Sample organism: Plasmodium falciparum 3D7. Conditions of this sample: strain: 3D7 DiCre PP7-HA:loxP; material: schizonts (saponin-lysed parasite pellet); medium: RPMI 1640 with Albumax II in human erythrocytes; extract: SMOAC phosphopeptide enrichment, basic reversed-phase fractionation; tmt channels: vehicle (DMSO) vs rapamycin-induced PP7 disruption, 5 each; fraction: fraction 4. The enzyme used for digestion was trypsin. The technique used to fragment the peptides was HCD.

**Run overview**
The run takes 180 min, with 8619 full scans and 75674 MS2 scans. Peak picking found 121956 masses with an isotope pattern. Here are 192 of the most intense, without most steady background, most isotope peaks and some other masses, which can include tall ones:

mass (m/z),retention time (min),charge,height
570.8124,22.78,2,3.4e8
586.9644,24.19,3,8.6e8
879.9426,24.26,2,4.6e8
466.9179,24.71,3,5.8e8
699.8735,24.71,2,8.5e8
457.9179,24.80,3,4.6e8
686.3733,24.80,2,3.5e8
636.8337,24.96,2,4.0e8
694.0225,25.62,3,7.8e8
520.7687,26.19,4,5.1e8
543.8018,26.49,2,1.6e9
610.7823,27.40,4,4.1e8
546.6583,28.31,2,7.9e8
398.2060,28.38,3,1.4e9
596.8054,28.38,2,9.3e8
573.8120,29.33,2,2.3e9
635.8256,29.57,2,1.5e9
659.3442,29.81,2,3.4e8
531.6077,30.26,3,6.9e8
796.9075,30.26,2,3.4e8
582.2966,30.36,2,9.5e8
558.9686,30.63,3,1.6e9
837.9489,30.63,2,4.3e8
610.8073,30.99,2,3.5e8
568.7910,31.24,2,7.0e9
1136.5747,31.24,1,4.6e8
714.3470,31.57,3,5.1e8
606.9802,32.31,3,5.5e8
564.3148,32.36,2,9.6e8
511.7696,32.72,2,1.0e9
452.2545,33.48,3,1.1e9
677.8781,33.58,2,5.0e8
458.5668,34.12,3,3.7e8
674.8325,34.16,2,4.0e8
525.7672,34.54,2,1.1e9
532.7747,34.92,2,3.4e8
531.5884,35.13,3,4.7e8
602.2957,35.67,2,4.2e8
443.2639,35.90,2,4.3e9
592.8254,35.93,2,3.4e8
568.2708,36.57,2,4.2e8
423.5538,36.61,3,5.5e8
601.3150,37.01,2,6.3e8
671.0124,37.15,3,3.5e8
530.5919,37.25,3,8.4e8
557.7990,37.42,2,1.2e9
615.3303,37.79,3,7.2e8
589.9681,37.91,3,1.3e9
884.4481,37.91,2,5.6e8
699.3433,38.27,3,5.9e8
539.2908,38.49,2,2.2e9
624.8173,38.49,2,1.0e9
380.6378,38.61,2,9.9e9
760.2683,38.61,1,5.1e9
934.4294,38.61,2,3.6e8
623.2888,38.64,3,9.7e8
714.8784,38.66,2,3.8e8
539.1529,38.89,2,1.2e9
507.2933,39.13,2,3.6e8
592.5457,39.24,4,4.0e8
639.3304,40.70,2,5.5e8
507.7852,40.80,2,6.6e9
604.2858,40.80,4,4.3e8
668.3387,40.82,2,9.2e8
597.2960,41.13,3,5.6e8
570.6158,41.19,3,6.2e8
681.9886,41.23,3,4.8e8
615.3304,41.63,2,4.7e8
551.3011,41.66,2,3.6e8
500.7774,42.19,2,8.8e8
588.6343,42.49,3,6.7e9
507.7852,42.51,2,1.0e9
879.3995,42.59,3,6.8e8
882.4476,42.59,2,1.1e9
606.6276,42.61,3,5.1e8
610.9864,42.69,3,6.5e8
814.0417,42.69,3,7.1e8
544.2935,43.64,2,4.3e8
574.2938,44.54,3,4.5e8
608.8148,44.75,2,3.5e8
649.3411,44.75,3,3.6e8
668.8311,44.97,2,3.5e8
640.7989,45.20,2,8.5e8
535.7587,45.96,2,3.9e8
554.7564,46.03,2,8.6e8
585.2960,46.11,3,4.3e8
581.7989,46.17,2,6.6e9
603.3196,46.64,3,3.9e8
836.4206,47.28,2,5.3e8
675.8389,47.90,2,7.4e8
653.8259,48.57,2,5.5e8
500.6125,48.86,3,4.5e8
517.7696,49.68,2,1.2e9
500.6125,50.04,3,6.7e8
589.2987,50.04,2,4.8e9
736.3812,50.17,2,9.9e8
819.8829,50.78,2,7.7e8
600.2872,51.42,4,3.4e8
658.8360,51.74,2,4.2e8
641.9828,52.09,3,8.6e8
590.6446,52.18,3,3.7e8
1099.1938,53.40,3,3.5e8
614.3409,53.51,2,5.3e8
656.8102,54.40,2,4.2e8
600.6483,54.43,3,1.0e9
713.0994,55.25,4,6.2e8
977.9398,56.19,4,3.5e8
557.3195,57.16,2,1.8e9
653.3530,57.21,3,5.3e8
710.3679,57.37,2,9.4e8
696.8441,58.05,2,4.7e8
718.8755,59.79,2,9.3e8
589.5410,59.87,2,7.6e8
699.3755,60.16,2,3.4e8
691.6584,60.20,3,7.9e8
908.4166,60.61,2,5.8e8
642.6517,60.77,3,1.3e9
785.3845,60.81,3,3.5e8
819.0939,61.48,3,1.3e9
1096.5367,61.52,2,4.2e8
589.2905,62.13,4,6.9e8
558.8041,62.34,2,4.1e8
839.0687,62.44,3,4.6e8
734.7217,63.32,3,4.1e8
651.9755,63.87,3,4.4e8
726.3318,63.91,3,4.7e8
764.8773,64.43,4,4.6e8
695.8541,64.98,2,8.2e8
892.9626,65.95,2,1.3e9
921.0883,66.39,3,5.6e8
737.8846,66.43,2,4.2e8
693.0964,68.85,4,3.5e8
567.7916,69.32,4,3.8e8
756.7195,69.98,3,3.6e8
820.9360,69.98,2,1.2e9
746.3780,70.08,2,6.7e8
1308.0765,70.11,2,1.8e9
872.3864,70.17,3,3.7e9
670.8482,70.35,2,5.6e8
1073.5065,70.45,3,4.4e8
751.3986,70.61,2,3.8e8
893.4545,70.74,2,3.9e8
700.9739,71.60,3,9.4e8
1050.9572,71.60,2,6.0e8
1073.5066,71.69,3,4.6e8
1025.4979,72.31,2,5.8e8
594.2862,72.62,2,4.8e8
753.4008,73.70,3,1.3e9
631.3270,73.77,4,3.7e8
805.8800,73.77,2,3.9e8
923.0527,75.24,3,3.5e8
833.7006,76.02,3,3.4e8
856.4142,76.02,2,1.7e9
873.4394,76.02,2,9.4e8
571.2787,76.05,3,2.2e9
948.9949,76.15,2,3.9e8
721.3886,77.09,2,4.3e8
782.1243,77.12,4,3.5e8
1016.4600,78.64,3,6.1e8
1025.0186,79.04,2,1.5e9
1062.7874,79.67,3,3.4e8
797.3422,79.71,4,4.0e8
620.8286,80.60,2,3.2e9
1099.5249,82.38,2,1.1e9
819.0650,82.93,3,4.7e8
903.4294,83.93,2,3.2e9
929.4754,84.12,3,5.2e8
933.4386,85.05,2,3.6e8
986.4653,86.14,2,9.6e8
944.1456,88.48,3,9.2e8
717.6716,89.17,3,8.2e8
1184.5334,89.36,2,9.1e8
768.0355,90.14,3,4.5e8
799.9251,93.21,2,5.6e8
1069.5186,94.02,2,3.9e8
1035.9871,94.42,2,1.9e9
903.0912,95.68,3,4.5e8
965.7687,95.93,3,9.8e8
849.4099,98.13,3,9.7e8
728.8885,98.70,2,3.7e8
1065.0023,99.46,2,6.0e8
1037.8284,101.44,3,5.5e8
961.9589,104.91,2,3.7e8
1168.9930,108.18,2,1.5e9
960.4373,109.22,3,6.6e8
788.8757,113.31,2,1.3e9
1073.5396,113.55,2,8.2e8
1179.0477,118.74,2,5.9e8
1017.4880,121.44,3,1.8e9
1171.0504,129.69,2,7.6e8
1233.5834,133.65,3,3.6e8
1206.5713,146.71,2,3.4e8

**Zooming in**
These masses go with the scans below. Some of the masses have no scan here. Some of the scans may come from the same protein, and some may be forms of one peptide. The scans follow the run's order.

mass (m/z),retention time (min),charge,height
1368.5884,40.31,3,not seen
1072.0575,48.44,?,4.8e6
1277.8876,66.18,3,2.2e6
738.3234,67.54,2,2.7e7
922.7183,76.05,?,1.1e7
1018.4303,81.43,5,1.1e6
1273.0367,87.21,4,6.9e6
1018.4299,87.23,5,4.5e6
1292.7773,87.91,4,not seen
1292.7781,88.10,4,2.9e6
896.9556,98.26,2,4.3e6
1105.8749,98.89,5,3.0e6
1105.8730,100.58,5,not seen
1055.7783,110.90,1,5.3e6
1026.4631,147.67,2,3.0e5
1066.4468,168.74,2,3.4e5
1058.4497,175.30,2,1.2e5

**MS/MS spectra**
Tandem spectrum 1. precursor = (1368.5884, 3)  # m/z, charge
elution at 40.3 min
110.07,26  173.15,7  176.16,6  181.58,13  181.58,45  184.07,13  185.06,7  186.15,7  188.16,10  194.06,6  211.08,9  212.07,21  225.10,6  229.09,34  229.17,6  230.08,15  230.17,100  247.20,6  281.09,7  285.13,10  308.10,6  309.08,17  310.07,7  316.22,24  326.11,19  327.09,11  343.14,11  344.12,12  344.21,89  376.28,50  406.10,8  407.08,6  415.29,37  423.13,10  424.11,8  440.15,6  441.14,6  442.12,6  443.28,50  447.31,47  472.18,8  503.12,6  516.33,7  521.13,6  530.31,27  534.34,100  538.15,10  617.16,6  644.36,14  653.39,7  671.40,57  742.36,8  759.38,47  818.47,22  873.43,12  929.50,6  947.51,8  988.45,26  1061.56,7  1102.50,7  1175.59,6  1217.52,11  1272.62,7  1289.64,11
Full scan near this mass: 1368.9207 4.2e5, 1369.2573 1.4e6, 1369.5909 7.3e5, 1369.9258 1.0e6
Assignment: [+229.1629]-NVSNDNDNDNDNNNNDNNNNNNINNNEFHSAK[+229.1629]
Chance of being right: 99%
Lower-ranked matches: none
Annotated peaks: immonium H (110.07), internal HS (225.10), internal NN (229.09), internal ND (230.08), whole tag (230.17), internal FH (285.13), a1 (316.22), internal NNN (343.14), internal NDN (344.12), b1 (344.21), y1 (376.28), a2 (415.29), b2 (443.28), y2 (447.31), internal NNNE (472.18), y3-H2O (516.33), b3 (530.31), y3 (534.34), b4 (644.36), y4-H2O (653.39), y4 (671.40), b5-NH3 (742.36), b5 (759.38), y5 (818.47), b6 (873.43), y6-H2O (929.50), y6 (947.51), b7 (988.45), y7 (1061.56), b8 (1102.50), y8 (1175.59), b9 (1217.52), y9-NH3 (1272.62), y9 (1289.64)

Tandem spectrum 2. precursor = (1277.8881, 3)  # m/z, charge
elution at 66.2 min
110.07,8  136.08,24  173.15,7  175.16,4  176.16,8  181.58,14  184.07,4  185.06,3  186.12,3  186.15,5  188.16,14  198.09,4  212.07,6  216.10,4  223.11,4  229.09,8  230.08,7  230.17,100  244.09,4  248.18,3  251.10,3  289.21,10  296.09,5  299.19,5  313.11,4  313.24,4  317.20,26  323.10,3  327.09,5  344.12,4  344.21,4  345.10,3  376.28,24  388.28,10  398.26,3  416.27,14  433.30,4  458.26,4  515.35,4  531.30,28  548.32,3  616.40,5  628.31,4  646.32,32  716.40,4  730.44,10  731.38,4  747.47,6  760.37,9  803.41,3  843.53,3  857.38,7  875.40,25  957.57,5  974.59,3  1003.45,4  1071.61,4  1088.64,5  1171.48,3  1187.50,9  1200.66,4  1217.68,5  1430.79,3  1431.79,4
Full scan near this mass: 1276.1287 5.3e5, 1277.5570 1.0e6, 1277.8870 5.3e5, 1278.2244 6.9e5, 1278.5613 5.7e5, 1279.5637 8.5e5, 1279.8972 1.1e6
Assignment: [+229.1629]-SVDDNDQS[+79.9663]DYNNDQSYDDNVENNINTRK[+229.1629] via the M+2 peak
Chance of being right: 65%
Lower-ranked matches: [+229.1629]-SVDDNDQSDYNNDQS[+79.9663]YDDNVENNINTRK[+229.1629] via the M+2 peak (10%); [+229.1629]-SVDDNDQSDYNNDQSY[+79.9663]DDNVENNINTRK[+229.1629] via the M+2 peak (10%); [+229.1629]-SVDDNDQSDY[+79.9663]NNDQSYDDNVENNINTRK[+229.1629] via the M+2 peak (10%)
Annotated peaks, taking the likeliest candidate: immonium Y (136.08), internal QS-H2O (198.09), internal QS (216.10), internal SY-CO (223.11), internal NN (229.09), internal DN (230.08), whole tag (230.17), internal DQ (244.09), internal SY (251.10), a1 (289.21), b1 (317.20), internal NND (344.12), internal DDN (345.10), y1 (376.28), a2 (388.28), b2-H2O (398.26), b2 (416.27), y2-NH3 (515.35), b3 (531.30), y3-NH3 (616.40), b4-H2O (628.31), b4 (646.32), y4-NH3 (730.44), y4 (747.47), b5 (760.37), y5-NH3 (843.53), b6-H2O (857.38), b6 (875.40), y6-NH3 (957.57), y6 (974.59), b7 (1003.45), y7-NH3 (1071.61), y7 (1088.64), b9-H3PO4 (1187.50), y8-NH3 (1200.66), y8 (1217.68), y10 (1430.79), y10 iso1 (1431.79)

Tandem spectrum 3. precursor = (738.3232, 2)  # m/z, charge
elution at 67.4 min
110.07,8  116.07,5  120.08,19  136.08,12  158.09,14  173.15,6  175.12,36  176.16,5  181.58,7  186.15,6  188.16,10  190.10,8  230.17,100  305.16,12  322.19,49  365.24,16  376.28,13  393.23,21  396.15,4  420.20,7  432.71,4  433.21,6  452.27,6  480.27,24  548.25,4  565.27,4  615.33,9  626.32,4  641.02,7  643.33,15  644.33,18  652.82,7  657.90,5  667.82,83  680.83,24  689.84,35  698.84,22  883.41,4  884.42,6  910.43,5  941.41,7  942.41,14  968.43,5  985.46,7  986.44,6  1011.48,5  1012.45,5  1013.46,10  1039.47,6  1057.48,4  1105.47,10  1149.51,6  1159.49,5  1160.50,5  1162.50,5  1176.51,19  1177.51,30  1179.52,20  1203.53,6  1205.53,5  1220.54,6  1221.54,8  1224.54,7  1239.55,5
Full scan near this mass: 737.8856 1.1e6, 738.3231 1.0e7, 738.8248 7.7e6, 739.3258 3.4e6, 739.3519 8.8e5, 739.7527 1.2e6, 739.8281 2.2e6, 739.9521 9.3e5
Assignment: [+229.1629]-YSYTS[+79.9663]NEFR
Chance of being right: 80%
Lower-ranked matches: [+229.1629]-YSYT[+79.9663]SNEFR (20%)
Annotated peaks, taking the likeliest candidate: immonium F (120.08), immonium Y (136.08), y1-NH3 (158.09), y1 (175.12), whole tag (230.17), y2-NH3 (305.16), y2 (322.19), a1 (365.24), b1 (393.23), a2 (452.27), b2 (480.27), y4-NH3 (548.25), y4 (565.27), a3 (615.33), b3 (643.33)

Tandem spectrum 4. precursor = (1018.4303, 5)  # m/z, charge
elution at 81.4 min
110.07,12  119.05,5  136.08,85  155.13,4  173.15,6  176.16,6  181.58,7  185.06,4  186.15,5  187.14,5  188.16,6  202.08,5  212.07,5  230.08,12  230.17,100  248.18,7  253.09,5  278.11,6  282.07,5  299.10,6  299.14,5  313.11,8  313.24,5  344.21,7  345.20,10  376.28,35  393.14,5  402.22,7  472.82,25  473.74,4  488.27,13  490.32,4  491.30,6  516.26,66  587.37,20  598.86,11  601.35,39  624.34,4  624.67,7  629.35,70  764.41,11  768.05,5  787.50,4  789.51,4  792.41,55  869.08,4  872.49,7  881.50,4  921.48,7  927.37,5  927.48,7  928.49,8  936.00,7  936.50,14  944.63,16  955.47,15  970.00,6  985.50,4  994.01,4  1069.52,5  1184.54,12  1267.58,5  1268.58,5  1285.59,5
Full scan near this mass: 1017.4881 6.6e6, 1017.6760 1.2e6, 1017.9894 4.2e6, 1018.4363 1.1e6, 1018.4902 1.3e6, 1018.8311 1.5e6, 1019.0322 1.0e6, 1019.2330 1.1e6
Assignment: [+229.1629]-DGNIYYNDTINDS[+79.9663]SNDDYGEDEADDGYNS[+79.9663]RDHDK[+229.1629]PNK[+229.1629]
Chance of being right: 30%
Lower-ranked matches: [+229.1629]-DGNIYYNDTINDSS[+79.9663]NDDYGEDEADDGYNS[+79.9663]RDHDK[+229.1629]PNK[+229.1629] (25%); [+229.1629]-DGNIYYNDTINDSSNDDY[+79.9663]GEDEADDGYNS[+79.9663]RDHDK[+229.1629]PNK[+229.1629] (10%); [+229.1629]-DGNIYYNDTINDS[+79.9663]S[+79.9663]NDDYGEDEADDGYNSRDHDK[+229.1629]PNK[+229.1629] (5%)
Annotated peaks, taking the likeliest candidate: immonium H (110.07), immonium Y (136.08), internal SN (202.08), internal ND (230.08), whole tag (230.17), internal DH (253.09), internal YN (278.11), b1 (345.20), y1 (376.28), internal YND (393.14), b2 (402.22), y4++ (472.82), a3 (488.27), y2 (490.32), b3 (516.26), y3 (587.37), y6++ (598.86), a4 (601.35), b4 (629.35), a5 (764.41), b5 (792.41), a6 (927.48), a6 iso1 (928.49), y12-H3PO4++ (936.00), y12-H3PO4++ iso1 (936.50), y4 (944.63), b6 (955.47), b7 (1069.52), b8 (1184.54), b9-H2O (1267.58), b9-H2O iso1 (1268.58), b9 (1285.59)

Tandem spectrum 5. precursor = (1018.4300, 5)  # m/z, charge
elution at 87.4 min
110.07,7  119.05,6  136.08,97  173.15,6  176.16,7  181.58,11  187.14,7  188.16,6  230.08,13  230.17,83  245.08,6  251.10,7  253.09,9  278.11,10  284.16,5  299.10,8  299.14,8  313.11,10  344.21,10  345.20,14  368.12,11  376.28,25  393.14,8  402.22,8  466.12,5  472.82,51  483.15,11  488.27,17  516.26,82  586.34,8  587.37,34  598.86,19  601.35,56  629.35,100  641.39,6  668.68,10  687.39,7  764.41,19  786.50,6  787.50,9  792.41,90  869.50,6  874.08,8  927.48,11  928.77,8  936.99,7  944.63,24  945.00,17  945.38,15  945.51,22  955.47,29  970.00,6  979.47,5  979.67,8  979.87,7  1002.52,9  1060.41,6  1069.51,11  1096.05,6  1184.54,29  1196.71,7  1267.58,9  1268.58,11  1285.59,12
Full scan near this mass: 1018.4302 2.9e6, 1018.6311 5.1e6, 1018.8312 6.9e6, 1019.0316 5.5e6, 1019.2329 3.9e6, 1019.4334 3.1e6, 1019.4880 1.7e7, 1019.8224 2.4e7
Assignment: [+229.1629]-DGNIYYNDTINDS[+79.9663]S[+79.9663]NDDYGEDEADDGYNSRDHDK[+229.1629]PNK[+229.1629]
Chance of being right: 40%
Lower-ranked matches: [+229.1629]-DGNIYYNDTINDS[+79.9663]SNDDY[+79.9663]GEDEADDGYNSRDHDK[+229.1629]PNK[+229.1629] (20%); [+229.1629]-DGNIYYNDTINDSS[+79.9663]NDDY[+79.9663]GEDEADDGYNSRDHDK[+229.1629]PNK[+229.1629] (20%)
Annotated peaks, taking the likeliest candidate: immonium H (110.07), immonium Y (136.08), internal ND (230.08), whole tag (230.17), internal ED (245.08), internal DH (253.09), internal YN (278.11), b1 (345.20), internal DHD (368.12), y1 (376.28), internal YND (393.14), b2 (402.22), y4++ (472.82), a3 (488.27), b3 (516.26), y3 (587.37), y6++ (598.86), a4 (601.35), b4 (629.35), y13+++ (668.68), a5 (764.41), b5 (792.41), y19+++ (874.08), a6 (927.48), y4 (944.63), y12++ (945.00), y12++ iso1 (945.51), b6 (955.47), y13++ (1002.52), b7 (1069.51), b8 (1184.54), y6 (1196.71), b9-H2O (1267.58), b9-H2O iso1 (1268.58), b9 (1285.59)

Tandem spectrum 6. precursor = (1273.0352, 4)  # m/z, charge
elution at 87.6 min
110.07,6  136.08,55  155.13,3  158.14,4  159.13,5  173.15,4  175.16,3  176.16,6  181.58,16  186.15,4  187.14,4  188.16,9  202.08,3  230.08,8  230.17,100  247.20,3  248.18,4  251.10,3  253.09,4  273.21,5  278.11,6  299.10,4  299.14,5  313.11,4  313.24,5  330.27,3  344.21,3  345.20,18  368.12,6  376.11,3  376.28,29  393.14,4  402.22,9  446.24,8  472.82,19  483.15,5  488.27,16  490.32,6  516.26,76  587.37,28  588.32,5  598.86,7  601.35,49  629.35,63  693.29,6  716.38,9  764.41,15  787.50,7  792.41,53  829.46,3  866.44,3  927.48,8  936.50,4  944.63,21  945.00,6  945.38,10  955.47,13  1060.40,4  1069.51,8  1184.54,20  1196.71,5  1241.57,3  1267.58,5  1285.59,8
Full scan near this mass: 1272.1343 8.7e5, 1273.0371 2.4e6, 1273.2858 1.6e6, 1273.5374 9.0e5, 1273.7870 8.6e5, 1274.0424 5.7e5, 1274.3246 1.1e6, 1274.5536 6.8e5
Assignment: [+229.1629]-DGNIYYNDTINDS[+79.9663]S[+79.9663]NDDYGEDEADDGYNSRDHDK[+229.1629]PNK[+229.1629] via the M+1 peak
Chance of being right: 30%
Lower-ranked matches: [+229.1629]-DGNIYYNDTINDS[+79.9663]SNDDY[+79.9663]GEDEADDGYNSRDHDK[+229.1629]PNK[+229.1629] via the M+1 peak (15%); [+229.1629]-DGNIYYNDTINDSS[+79.9663]NDDY[+79.9663]GEDEADDGYNSRDHDK[+229.1629]PNK[+229.1629] via the M+1 peak (15%)
Annotated peaks, taking the likeliest candidate: immonium H (110.07), immonium Y (136.08), internal NS (202.08), internal ND (230.08), whole tag (230.17), internal DH (253.09), internal YN (278.11), b1 (345.20), internal DHD (368.12), y1 (376.28), internal YND (393.14), b2 (402.22), y4++ (472.82), a3 (488.27), y2 (490.32), b3 (516.26), y3 (587.37), y6++ (598.86), a4 (601.35), b4 (629.35), a5 (764.41), b5 (792.41), a6 (927.48), y12-NH3++ (936.50), y4 (944.63), y12++ (945.00), b6 (955.47), b7 (1069.51), b8 (1184.54), y6 (1196.71), b9-H2O (1267.58), b9 (1285.59)

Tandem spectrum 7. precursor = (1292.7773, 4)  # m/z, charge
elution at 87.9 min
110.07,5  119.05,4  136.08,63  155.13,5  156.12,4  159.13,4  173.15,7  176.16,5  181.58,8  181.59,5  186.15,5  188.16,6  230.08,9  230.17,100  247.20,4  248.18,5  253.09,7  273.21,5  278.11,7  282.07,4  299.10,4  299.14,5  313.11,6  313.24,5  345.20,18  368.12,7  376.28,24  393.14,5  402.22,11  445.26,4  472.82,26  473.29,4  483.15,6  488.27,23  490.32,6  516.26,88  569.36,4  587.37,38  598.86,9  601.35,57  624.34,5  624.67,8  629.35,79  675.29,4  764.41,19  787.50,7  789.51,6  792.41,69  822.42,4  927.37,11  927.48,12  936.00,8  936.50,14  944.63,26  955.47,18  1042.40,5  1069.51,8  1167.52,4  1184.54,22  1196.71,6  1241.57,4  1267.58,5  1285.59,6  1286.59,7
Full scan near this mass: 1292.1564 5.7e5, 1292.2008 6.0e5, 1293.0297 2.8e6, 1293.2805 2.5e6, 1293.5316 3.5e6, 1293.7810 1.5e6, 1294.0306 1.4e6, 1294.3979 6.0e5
Assignment: [+229.1629]-DGNIYYNDTINDS[+79.9663]S[+79.9663]NDDYGEDEADDGYNS[+79.9663]RDHDK[+229.1629]PNK[+229.1629]
Chance of being right: 35%
Lower-ranked matches: [+229.1629]-DGNIYYNDTINDS[+79.9663]SNDDY[+79.9663]GEDEADDGYNS[+79.9663]RDHDK[+229.1629]PNK[+229.1629] (20%); [+229.1629]-DGNIYYNDTINDSS[+79.9663]NDDY[+79.9663]GEDEADDGYNS[+79.9663]RDHDK[+229.1629]PNK[+229.1629] (15%)
Annotated peaks, taking the likeliest candidate: immonium H (110.07), immonium Y (136.08), internal ND (230.08), whole tag (230.17), internal DH (253.09), internal YN (278.11), b1 (345.20), internal DHD (368.12), y1 (376.28), internal YND (393.14), b2 (402.22), y4++ (472.82), y2-NH3 (473.29), a3 (488.27), y2 (490.32), b3 (516.26), y3-H2O (569.36), y3 (587.37), y6++ (598.86), a4 (601.35), b4 (629.35), a5 (764.41), b5 (792.41), a6 (927.48), y12-H3PO4++ (936.00), y12-H3PO4++ iso1 (936.50), y4 (944.63), b6 (955.47), b7 (1069.51), b8-NH3 (1167.52), b8 (1184.54), y6 (1196.71), b9-H2O (1267.58), b9 (1285.59), b9 iso1 (1286.59)

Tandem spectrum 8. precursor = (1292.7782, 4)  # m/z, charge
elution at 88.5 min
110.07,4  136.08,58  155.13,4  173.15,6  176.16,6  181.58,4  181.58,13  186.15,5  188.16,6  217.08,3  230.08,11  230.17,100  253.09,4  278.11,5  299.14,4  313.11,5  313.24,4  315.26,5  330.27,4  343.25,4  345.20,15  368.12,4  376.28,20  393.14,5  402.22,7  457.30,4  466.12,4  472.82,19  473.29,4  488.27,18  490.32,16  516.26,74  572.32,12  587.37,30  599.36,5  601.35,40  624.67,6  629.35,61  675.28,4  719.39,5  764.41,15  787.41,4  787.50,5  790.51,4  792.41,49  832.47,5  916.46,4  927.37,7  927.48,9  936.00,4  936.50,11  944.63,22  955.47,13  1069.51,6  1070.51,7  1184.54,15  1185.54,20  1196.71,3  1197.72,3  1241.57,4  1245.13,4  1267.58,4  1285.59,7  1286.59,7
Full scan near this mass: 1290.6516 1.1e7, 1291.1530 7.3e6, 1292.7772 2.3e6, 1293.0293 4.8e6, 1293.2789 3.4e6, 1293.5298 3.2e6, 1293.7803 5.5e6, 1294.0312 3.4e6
Assignment: [+229.1629]-DGNIYYNDTINDS[+79.9663]S[+79.9663]NDDYGEDEADDGYNS[+79.9663]RDHDK[+229.1629]PNK[+229.1629]
Chance of being right: 35%
Lower-ranked matches: [+229.1629]-DGNIYYNDTINDS[+79.9663]SNDDY[+79.9663]GEDEADDGYNS[+79.9663]RDHDK[+229.1629]PNK[+229.1629] (20%); [+229.1629]-DGNIYYNDTINDSS[+79.9663]NDDY[+79.9663]GEDEADDGYNS[+79.9663]RDHDK[+229.1629]PNK[+229.1629] (15%)
Annotated peaks, taking the likeliest candidate: immonium H (110.07), immonium Y (136.08), internal DT (217.08), internal ND (230.08), whole tag (230.17), internal DH (253.09), internal YN (278.11), b1 (345.20), internal DHD (368.12), y1 (376.28), internal YND (393.14), b2 (402.22), y4++ (472.82), y2-NH3 (473.29), a3 (488.27), y2 (490.32), b3 (516.26), y3 (587.37), a4 (601.35), b4 (629.35), a5 (764.41), b5 (792.41), a6 (927.48), y12-H3PO4++ (936.00), y4 (944.63), b6 (955.47), b7 (1069.51), b7 iso1 (1070.51), b8 (1184.54), b8 iso1 (1185.54), y6 (1196.71), y6 iso1 (1197.72), b9-H2O (1267.58), b9 (1285.59), b9 iso1 (1286.59)

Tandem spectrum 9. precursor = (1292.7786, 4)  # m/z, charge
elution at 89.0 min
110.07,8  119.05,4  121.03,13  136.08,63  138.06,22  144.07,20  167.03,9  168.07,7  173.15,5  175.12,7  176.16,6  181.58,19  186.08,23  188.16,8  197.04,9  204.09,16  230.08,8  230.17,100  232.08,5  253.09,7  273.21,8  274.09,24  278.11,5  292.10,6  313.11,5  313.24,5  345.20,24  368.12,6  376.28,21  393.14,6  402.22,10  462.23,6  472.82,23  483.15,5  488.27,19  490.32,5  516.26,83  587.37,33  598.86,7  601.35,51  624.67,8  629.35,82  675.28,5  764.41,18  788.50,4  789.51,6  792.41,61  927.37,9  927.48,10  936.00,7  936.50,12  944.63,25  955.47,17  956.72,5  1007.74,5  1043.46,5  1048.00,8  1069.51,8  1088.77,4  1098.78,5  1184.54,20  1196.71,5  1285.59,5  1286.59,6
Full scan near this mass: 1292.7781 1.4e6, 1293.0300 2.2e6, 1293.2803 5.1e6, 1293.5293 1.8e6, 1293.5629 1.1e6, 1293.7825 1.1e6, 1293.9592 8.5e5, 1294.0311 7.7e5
Assignment: [+229.1629]-DGNIYYNDTINDS[+79.9663]S[+79.9663]NDDYGEDEADDGYNS[+79.9663]RDHDK[+229.1629]PNK[+229.1629]
Chance of being right: 30%
Lower-ranked matches: [+229.1629]-DGNIYYNDTINDS[+79.9663]SNDDY[+79.9663]GEDEADDGYNS[+79.9663]RDHDK[+229.1629]PNK[+229.1629] (15%); [+229.1629]-DGNIYYNDTINDSS[+79.9663]NDDY[+79.9663]GEDEADDGYNS[+79.9663]RDHDK[+229.1629]PNK[+229.1629] (15%)
Annotated peaks, taking the likeliest candidate: immonium H (110.07), immonium Y (136.08), internal ND (230.08), whole tag (230.17), internal DH (253.09), internal YN (278.11), b1 (345.20), internal DHD (368.12), y1 (376.28), internal YND (393.14), b2 (402.22), y4++ (472.82), a3 (488.27), y2 (490.32), b3 (516.26), y3 (587.37), y6++ (598.86), a4 (601.35), b4 (629.35), a5 (764.41), b5 (792.41), a6 (927.48), y12-H3PO4++ (936.00), y12-H3PO4++ iso1 (936.50), y4 (944.63), b6 (955.47), b7 (1069.51), b8 (1184.54), y6 (1196.71), b9 (1285.59), b9 iso1 (1286.59)

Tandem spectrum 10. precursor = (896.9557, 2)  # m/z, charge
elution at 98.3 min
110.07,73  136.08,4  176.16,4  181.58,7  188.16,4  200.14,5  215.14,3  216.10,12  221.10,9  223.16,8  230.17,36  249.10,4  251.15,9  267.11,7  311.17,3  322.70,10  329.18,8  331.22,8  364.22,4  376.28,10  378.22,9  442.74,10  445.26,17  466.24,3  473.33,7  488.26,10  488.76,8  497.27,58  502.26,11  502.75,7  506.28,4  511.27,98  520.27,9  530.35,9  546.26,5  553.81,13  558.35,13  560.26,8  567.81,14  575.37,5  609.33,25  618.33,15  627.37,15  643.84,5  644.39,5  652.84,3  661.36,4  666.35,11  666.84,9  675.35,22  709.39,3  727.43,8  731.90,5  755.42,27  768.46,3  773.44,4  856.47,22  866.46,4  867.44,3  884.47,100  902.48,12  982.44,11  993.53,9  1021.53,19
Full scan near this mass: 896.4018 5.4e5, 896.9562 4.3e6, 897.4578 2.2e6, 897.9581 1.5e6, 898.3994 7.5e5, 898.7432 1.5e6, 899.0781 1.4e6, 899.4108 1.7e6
Assignment: no confident match

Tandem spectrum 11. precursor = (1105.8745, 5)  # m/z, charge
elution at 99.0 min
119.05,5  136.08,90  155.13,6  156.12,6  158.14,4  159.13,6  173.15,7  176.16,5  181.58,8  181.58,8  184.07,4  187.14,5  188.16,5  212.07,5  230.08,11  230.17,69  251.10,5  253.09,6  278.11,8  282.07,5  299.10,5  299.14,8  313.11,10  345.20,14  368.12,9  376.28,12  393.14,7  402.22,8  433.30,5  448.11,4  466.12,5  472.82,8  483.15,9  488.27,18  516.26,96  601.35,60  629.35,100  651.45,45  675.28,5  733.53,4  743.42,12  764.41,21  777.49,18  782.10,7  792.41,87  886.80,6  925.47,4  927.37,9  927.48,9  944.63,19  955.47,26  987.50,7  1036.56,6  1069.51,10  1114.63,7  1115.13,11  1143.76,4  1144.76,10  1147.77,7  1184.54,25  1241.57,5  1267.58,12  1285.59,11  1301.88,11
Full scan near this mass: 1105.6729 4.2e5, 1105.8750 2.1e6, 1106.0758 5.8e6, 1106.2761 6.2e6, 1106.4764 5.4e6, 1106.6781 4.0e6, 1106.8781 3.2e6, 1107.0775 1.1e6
Assignment: [+229.1629]-DGNIYYNDTINDS[+79.9663]S[+79.9663]NDDYGEDEADDGYNS[+79.9663]RDHDK[+229.1629]PNK[+229.1629]K[+229.1629]
Chance of being right: 30%
Lower-ranked matches: [+229.1629]-DGNIYYNDTINDS[+79.9663]SNDDY[+79.9663]GEDEADDGYNS[+79.9663]RDHDK[+229.1629]PNK[+229.1629]K[+229.1629] (15%); [+229.1629]-DGNIYYNDTINDSS[+79.9663]NDDY[+79.9663]GEDEADDGYNS[+79.9663]RDHDK[+229.1629]PNK[+229.1629]K[+229.1629] (15%)
Annotated peaks, taking the likeliest candidate: immonium Y (136.08), internal ND (230.08), whole tag (230.17), internal DH (253.09), internal YN (278.11), b1 (345.20), internal DHD (368.12), y1 (376.28), internal YND (393.14), b2 (402.22), y4++ (472.82), a3 (488.27), b3 (516.26), a4 (601.35), b4 (629.35), y5++ (651.45), y2 (733.53), a5 (764.41), y7++ (777.49), b5 (792.41), a6 (927.48), y4 (944.63), b6 (955.47), b7 (1069.51), y13-H3PO4++ (1114.63), y13-H3PO4++ iso1 (1115.13), b8 (1184.54), b9-H2O (1267.58), b9 (1285.59), y5 (1301.88)

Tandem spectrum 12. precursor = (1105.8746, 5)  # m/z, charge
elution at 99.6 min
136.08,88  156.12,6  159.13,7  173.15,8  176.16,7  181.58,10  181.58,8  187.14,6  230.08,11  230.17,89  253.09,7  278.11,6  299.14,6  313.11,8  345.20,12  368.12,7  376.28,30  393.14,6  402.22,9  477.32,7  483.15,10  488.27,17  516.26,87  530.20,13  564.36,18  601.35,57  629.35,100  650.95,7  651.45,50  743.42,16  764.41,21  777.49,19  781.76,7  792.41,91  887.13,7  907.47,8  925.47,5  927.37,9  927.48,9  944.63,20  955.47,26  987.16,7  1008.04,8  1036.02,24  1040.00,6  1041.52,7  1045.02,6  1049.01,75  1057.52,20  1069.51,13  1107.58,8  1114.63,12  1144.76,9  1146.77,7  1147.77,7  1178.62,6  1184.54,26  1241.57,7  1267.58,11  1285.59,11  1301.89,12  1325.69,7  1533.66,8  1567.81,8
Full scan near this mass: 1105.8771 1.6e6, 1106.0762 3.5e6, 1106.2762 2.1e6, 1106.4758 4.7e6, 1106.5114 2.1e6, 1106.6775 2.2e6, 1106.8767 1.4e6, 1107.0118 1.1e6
Assignment: [+229.1629]-DGNIYYNDTINDS[+79.9663]S[+79.9663]NDDYGEDEADDGYNS[+79.9663]RDHDK[+229.1629]PNK[+229.1629]K[+229.1629]
Chance of being right: 35%
Lower-ranked matches: [+229.1629]-DGNIYYNDTINDS[+79.9663]SNDDY[+79.9663]GEDEADDGYNS[+79.9663]RDHDK[+229.1629]PNK[+229.1629]K[+229.1629] (15%); [+229.1629]-DGNIYYNDTINDSS[+79.9663]NDDY[+79.9663]GEDEADDGYNS[+79.9663]RDHDK[+229.1629]PNK[+229.1629]K[+229.1629] (15%)
Annotated peaks, taking the likeliest candidate: immonium Y (136.08), internal ND (230.08), whole tag (230.17), internal DH (253.09), internal YN (278.11), b1 (345.20), internal DHD (368.12), y1 (376.28), internal YND (393.14), b2 (402.22), a3 (488.27), b3 (516.26), a4 (601.35), b4 (629.35), y5++ (651.45), a5 (764.41), y7++ (777.49), b5 (792.41), a6 (927.48), y4 (944.63), b6 (955.47), a7 (1041.52), b7 (1069.51), y13-H3PO4++ (1114.63), b8 (1184.54), b9-H2O (1267.58), b9 (1285.59), y5 (1301.89)

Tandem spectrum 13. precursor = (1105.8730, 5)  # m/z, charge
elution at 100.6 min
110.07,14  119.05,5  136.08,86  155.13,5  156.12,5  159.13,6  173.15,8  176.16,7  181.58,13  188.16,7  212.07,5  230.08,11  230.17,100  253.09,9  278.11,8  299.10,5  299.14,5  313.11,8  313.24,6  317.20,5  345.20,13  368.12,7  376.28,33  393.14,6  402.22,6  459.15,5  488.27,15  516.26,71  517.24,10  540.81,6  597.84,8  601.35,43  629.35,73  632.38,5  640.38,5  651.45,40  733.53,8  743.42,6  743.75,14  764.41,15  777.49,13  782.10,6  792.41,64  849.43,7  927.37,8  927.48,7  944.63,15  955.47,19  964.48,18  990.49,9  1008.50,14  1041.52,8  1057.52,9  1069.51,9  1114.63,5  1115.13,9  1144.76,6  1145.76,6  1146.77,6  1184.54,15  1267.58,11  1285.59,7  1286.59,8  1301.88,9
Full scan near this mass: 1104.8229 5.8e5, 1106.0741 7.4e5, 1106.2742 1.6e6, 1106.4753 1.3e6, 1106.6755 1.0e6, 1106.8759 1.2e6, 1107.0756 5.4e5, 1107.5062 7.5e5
Assignment: [+229.1629]-DGNIYYNDTINDS[+79.9663]S[+79.9663]NDDYGEDEADDGYNS[+79.9663]RDHDK[+229.1629]PNK[+229.1629]K[+229.1629]
Chance of being right: 30%
Lower-ranked matches: [+229.1629]-DGNIYYNDTINDS[+79.9663]SNDDY[+79.9663]GEDEADDGYNS[+79.9663]RDHDK[+229.1629]PNK[+229.1629]K[+229.1629] (15%); [+229.1629]-DGNIYYNDTINDSS[+79.9663]NDDY[+79.9663]GEDEADDGYNS[+79.9663]RDHDK[+229.1629]PNK[+229.1629]K[+229.1629] (15%)
Annotated peaks, taking the likeliest candidate: immonium H (110.07), immonium Y (136.08), internal ND (230.08), whole tag (230.17), internal DH (253.09), internal YN (278.11), a1 (317.20), b1 (345.20), internal DHD (368.12), y1 (376.28), internal YND (393.14), b2 (402.22), a3 (488.27), b3 (516.26), a4 (601.35), b4 (629.35), y5++ (651.45), y2 (733.53), a5 (764.41), y7++ (777.49), b5 (792.41), a6 (927.48), y4 (944.63), b6 (955.47), a7 (1041.52), b7 (1069.51), y13-H3PO4++ (1114.63), y13-H3PO4++ iso1 (1115.13), b8 (1184.54), b9-H2O (1267.58), b9 (1285.59), b9 iso1 (1286.59), y5 (1301.88)

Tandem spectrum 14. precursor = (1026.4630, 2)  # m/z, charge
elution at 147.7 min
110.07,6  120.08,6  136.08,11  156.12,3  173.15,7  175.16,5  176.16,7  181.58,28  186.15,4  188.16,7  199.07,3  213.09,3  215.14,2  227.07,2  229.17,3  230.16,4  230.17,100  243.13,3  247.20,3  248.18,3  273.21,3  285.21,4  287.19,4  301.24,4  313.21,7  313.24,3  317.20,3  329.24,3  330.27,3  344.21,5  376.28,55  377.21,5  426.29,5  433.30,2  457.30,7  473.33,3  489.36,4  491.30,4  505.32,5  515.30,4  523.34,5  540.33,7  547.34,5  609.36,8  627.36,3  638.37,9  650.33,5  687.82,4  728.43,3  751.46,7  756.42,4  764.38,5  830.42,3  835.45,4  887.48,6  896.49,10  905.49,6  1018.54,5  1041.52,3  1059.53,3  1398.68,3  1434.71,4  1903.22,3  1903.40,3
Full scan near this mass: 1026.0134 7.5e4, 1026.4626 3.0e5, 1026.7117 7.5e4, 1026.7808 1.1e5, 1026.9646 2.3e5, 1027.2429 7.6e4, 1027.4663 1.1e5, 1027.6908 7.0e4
Assignment: [+229.1629]-M[+15.9949]LNS[+79.9663]FS[+79.9663]TDIFDK[+229.1629]
Chance of being right: 30%
Lower-ranked matches: [+229.1629]-M[+15.9949]LNS[+79.9663]FST[+79.9663]DIFDK[+229.1629] (30%); [+229.1629]-M[+15.9949]LNSFS[+79.9663]T[+79.9663]DIFDK[+229.1629] (10%)
Annotated peaks, taking the likeliest candidate: immonium F (120.08), whole tag (230.17), y1 (376.28), b1 (377.21), b2-CH4SO (426.29), y2 (491.30), b3-CH4SO (540.33), y3 (638.37), y4 (751.46)

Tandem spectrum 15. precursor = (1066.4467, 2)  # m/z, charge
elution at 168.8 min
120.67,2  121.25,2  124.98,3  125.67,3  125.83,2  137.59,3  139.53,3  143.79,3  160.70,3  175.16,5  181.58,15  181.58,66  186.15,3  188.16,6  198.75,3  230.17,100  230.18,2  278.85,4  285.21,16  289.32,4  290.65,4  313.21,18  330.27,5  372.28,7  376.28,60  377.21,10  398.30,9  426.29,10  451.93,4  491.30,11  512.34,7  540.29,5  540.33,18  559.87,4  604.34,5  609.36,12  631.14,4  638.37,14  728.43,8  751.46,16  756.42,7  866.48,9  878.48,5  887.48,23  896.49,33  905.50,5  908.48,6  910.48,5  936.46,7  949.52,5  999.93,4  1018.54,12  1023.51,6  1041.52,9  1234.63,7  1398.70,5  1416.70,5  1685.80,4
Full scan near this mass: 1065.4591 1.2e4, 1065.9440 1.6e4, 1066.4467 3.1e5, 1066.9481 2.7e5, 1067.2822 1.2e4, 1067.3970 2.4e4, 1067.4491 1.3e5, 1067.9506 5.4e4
Assignment: [+229.1629]-M[+15.9949]LNS[+79.9663]FS[+79.9663]T[+79.9663]DIFDK[+229.1629]
Chance of being right: 95%
Lower-ranked matches: none
Annotated peaks: whole tag (230.17), y1 (376.28), b1 (377.21), b2-CH4SO (426.29), y2 (491.30), b3-CH4SO (540.33), b3 (604.34), y3 (638.37), y4 (751.46), y5 (866.48), y6-H3PO4 (949.52)

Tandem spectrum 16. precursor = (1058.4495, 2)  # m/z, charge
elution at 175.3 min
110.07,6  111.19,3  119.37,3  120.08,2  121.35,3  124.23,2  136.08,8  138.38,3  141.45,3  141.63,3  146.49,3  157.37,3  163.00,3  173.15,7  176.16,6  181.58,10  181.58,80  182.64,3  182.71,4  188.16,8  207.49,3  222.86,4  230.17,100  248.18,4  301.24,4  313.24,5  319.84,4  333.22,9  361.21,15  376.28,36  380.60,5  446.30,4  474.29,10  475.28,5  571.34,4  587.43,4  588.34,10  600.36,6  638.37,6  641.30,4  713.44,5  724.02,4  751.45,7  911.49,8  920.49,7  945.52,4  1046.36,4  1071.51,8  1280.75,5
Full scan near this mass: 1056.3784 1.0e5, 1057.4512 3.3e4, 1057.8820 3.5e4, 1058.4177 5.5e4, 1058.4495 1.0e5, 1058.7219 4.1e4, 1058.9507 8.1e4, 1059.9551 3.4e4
Relative to scan 15, this peptide measures about 15.99 Da lighter. The peaks in common include that scan's y1, y3 and y4. Shifted by that mass: that scan's b1 to 361.21, b3 to 588.34.
Assignment: [+229.1629]-MLNS[+79.9663]FS[+79.9663]T[+79.9663]DIFDK[+229.1629]
Chance of being right: 95%
Lower-ranked matches: none
Annotated peaks: immonium F (120.08), whole tag (230.17), a1 (333.22), b1 (361.21), y1 (376.28), a2 (446.30), b2 (474.29), b3 (588.34), y3 (638.37), y4 (751.45)

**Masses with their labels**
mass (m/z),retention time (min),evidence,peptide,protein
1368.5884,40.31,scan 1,[+229.1629]-NVSNDNDNDNDNNNNDNNNNNNINNNEFHSAK[+229.1629],CDP-diacylglycerol--glycerol-3-phosphate 3-phosphatidyltransferase (Q8IB37)
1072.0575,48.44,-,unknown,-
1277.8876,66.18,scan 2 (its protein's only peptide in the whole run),[+229.1629]-SVDDNDQS[+79.9663]DYNNDQSYDDNVENNINTRK[+229.1629] via the M+2 peak (site uncertain),"Nucleoporin NUP221, putative (Q8I398) (rests on one peptide)"
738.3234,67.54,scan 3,[+229.1629]-YSYTS[+79.9663]NEFR (site uncertain),CDP-diacylglycerol--glycerol-3-phosphate 3-phosphatidyltransferase (Q8IB37)
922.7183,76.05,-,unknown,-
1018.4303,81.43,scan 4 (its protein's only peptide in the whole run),[+229.1629]-DGNIYYNDTINDS[+79.9663]SNDDYGEDEADDGYNS[+79.9663]RDHDK[+229.1629]PNK[+229.1629] (only a guess),"Nucleoporin NUP221, putative (Q8I398), if the peptide is right (rests on one peptide)"
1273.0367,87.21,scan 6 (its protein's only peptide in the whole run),[+229.1629]-DGNIYYNDTINDS[+79.9663]S[+79.9663]NDDYGEDEADDGYNSRDHDK[+229.1629]PNK[+229.1629] via the M+1 peak (only a guess),"Nucleoporin NUP221, putative (Q8I398), if the peptide is right (rests on one peptide)"
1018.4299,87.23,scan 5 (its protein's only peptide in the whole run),[+229.1629]-DGNIYYNDTINDS[+79.9663]S[+79.9663]NDDYGEDEADDGYNSRDHDK[+229.1629]PNK[+229.1629] (site uncertain),"Nucleoporin NUP221, putative (Q8I398) (rests on one peptide)"
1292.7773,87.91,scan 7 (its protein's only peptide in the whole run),[+229.1629]-DGNIYYNDTINDS[+79.9663]S[+79.9663]NDDYGEDEADDGYNS[+79.9663]RDHDK[+229.1629]PNK[+229.1629] (only a guess),"Nucleoporin NUP221, putative (Q8I398), if the peptide is right (rests on one peptide)"
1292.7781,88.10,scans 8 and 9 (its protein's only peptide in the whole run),[+229.1629]-DGNIYYNDTINDS[+79.9663]S[+79.9663]NDDYGEDEADDGYNS[+79.9663]RDHDK[+229.1629]PNK[+229.1629] (only a guess),"Nucleoporin NUP221, putative (Q8I398), if the peptide is right (rests on one peptide)"
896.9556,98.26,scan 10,unknown,-
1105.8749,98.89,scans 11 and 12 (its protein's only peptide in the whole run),[+229.1629]-DGNIYYNDTINDS[+79.9663]S[+79.9663]NDDYGEDEADDGYNS[+79.9663]RDHDK[+229.1629]PNK[+229.1629]K[+229.1629] (only a guess),"Nucleoporin NUP221, putative (Q8I398), if the peptide is right (rests on one peptide)"
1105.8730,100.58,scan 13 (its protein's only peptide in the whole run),[+229.1629]-DGNIYYNDTINDS[+79.9663]S[+79.9663]NDDYGEDEADDGYNS[+79.9663]RDHDK[+229.1629]PNK[+229.1629]K[+229.1629] (only a guess),"Nucleoporin NUP221, putative (Q8I398), if the peptide is right (rests on one peptide)"
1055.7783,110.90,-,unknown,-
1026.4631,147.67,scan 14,[+229.1629]-M[+15.9949]LNS[+79.9663]FS[+79.9663]TDIFDK[+229.1629] (only a guess),"CDP-diacylglycerol--glycerol-3-phosphate 3-phosphatidyltransferase (Q8IB37), if the peptide is right"
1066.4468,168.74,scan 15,[+229.1629]-M[+15.9949]LNS[+79.9663]FS[+79.9663]T[+79.9663]DIFDK[+229.1629],CDP-diacylglycerol--glycerol-3-phosphate 3-phosphatidyltransferase (Q8IB37)
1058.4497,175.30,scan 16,[+229.1629]-MLNS[+79.9663]FS[+79.9663]T[+79.9663]DIFDK[+229.1629],CDP-diacylglycerol--glycerol-3-phosphate 3-phosphatidyltransferase (Q8IB37)

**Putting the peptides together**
- Scans 1, 3, 15 and 16: 3 peptides of CDP-diacylglycerol--glycerol-3-phosphate 3-phosphatidyltransferase (PF3D7_0820200, Q8IB37). These scans cover residues 263-283 and 513-544 of its 661 residues. Scan 14 may belong here too.
- Scans 2 and 5: 2 peptides of Nucleoporin NUP221, putative (PF3D7_0905100, Q8I398). These scans cover residues 1123-1150 and 1447-1483 of its 2112 residues. Scans 4, 6, 7, 8, 9, 11, 12 and 13 may belong here too.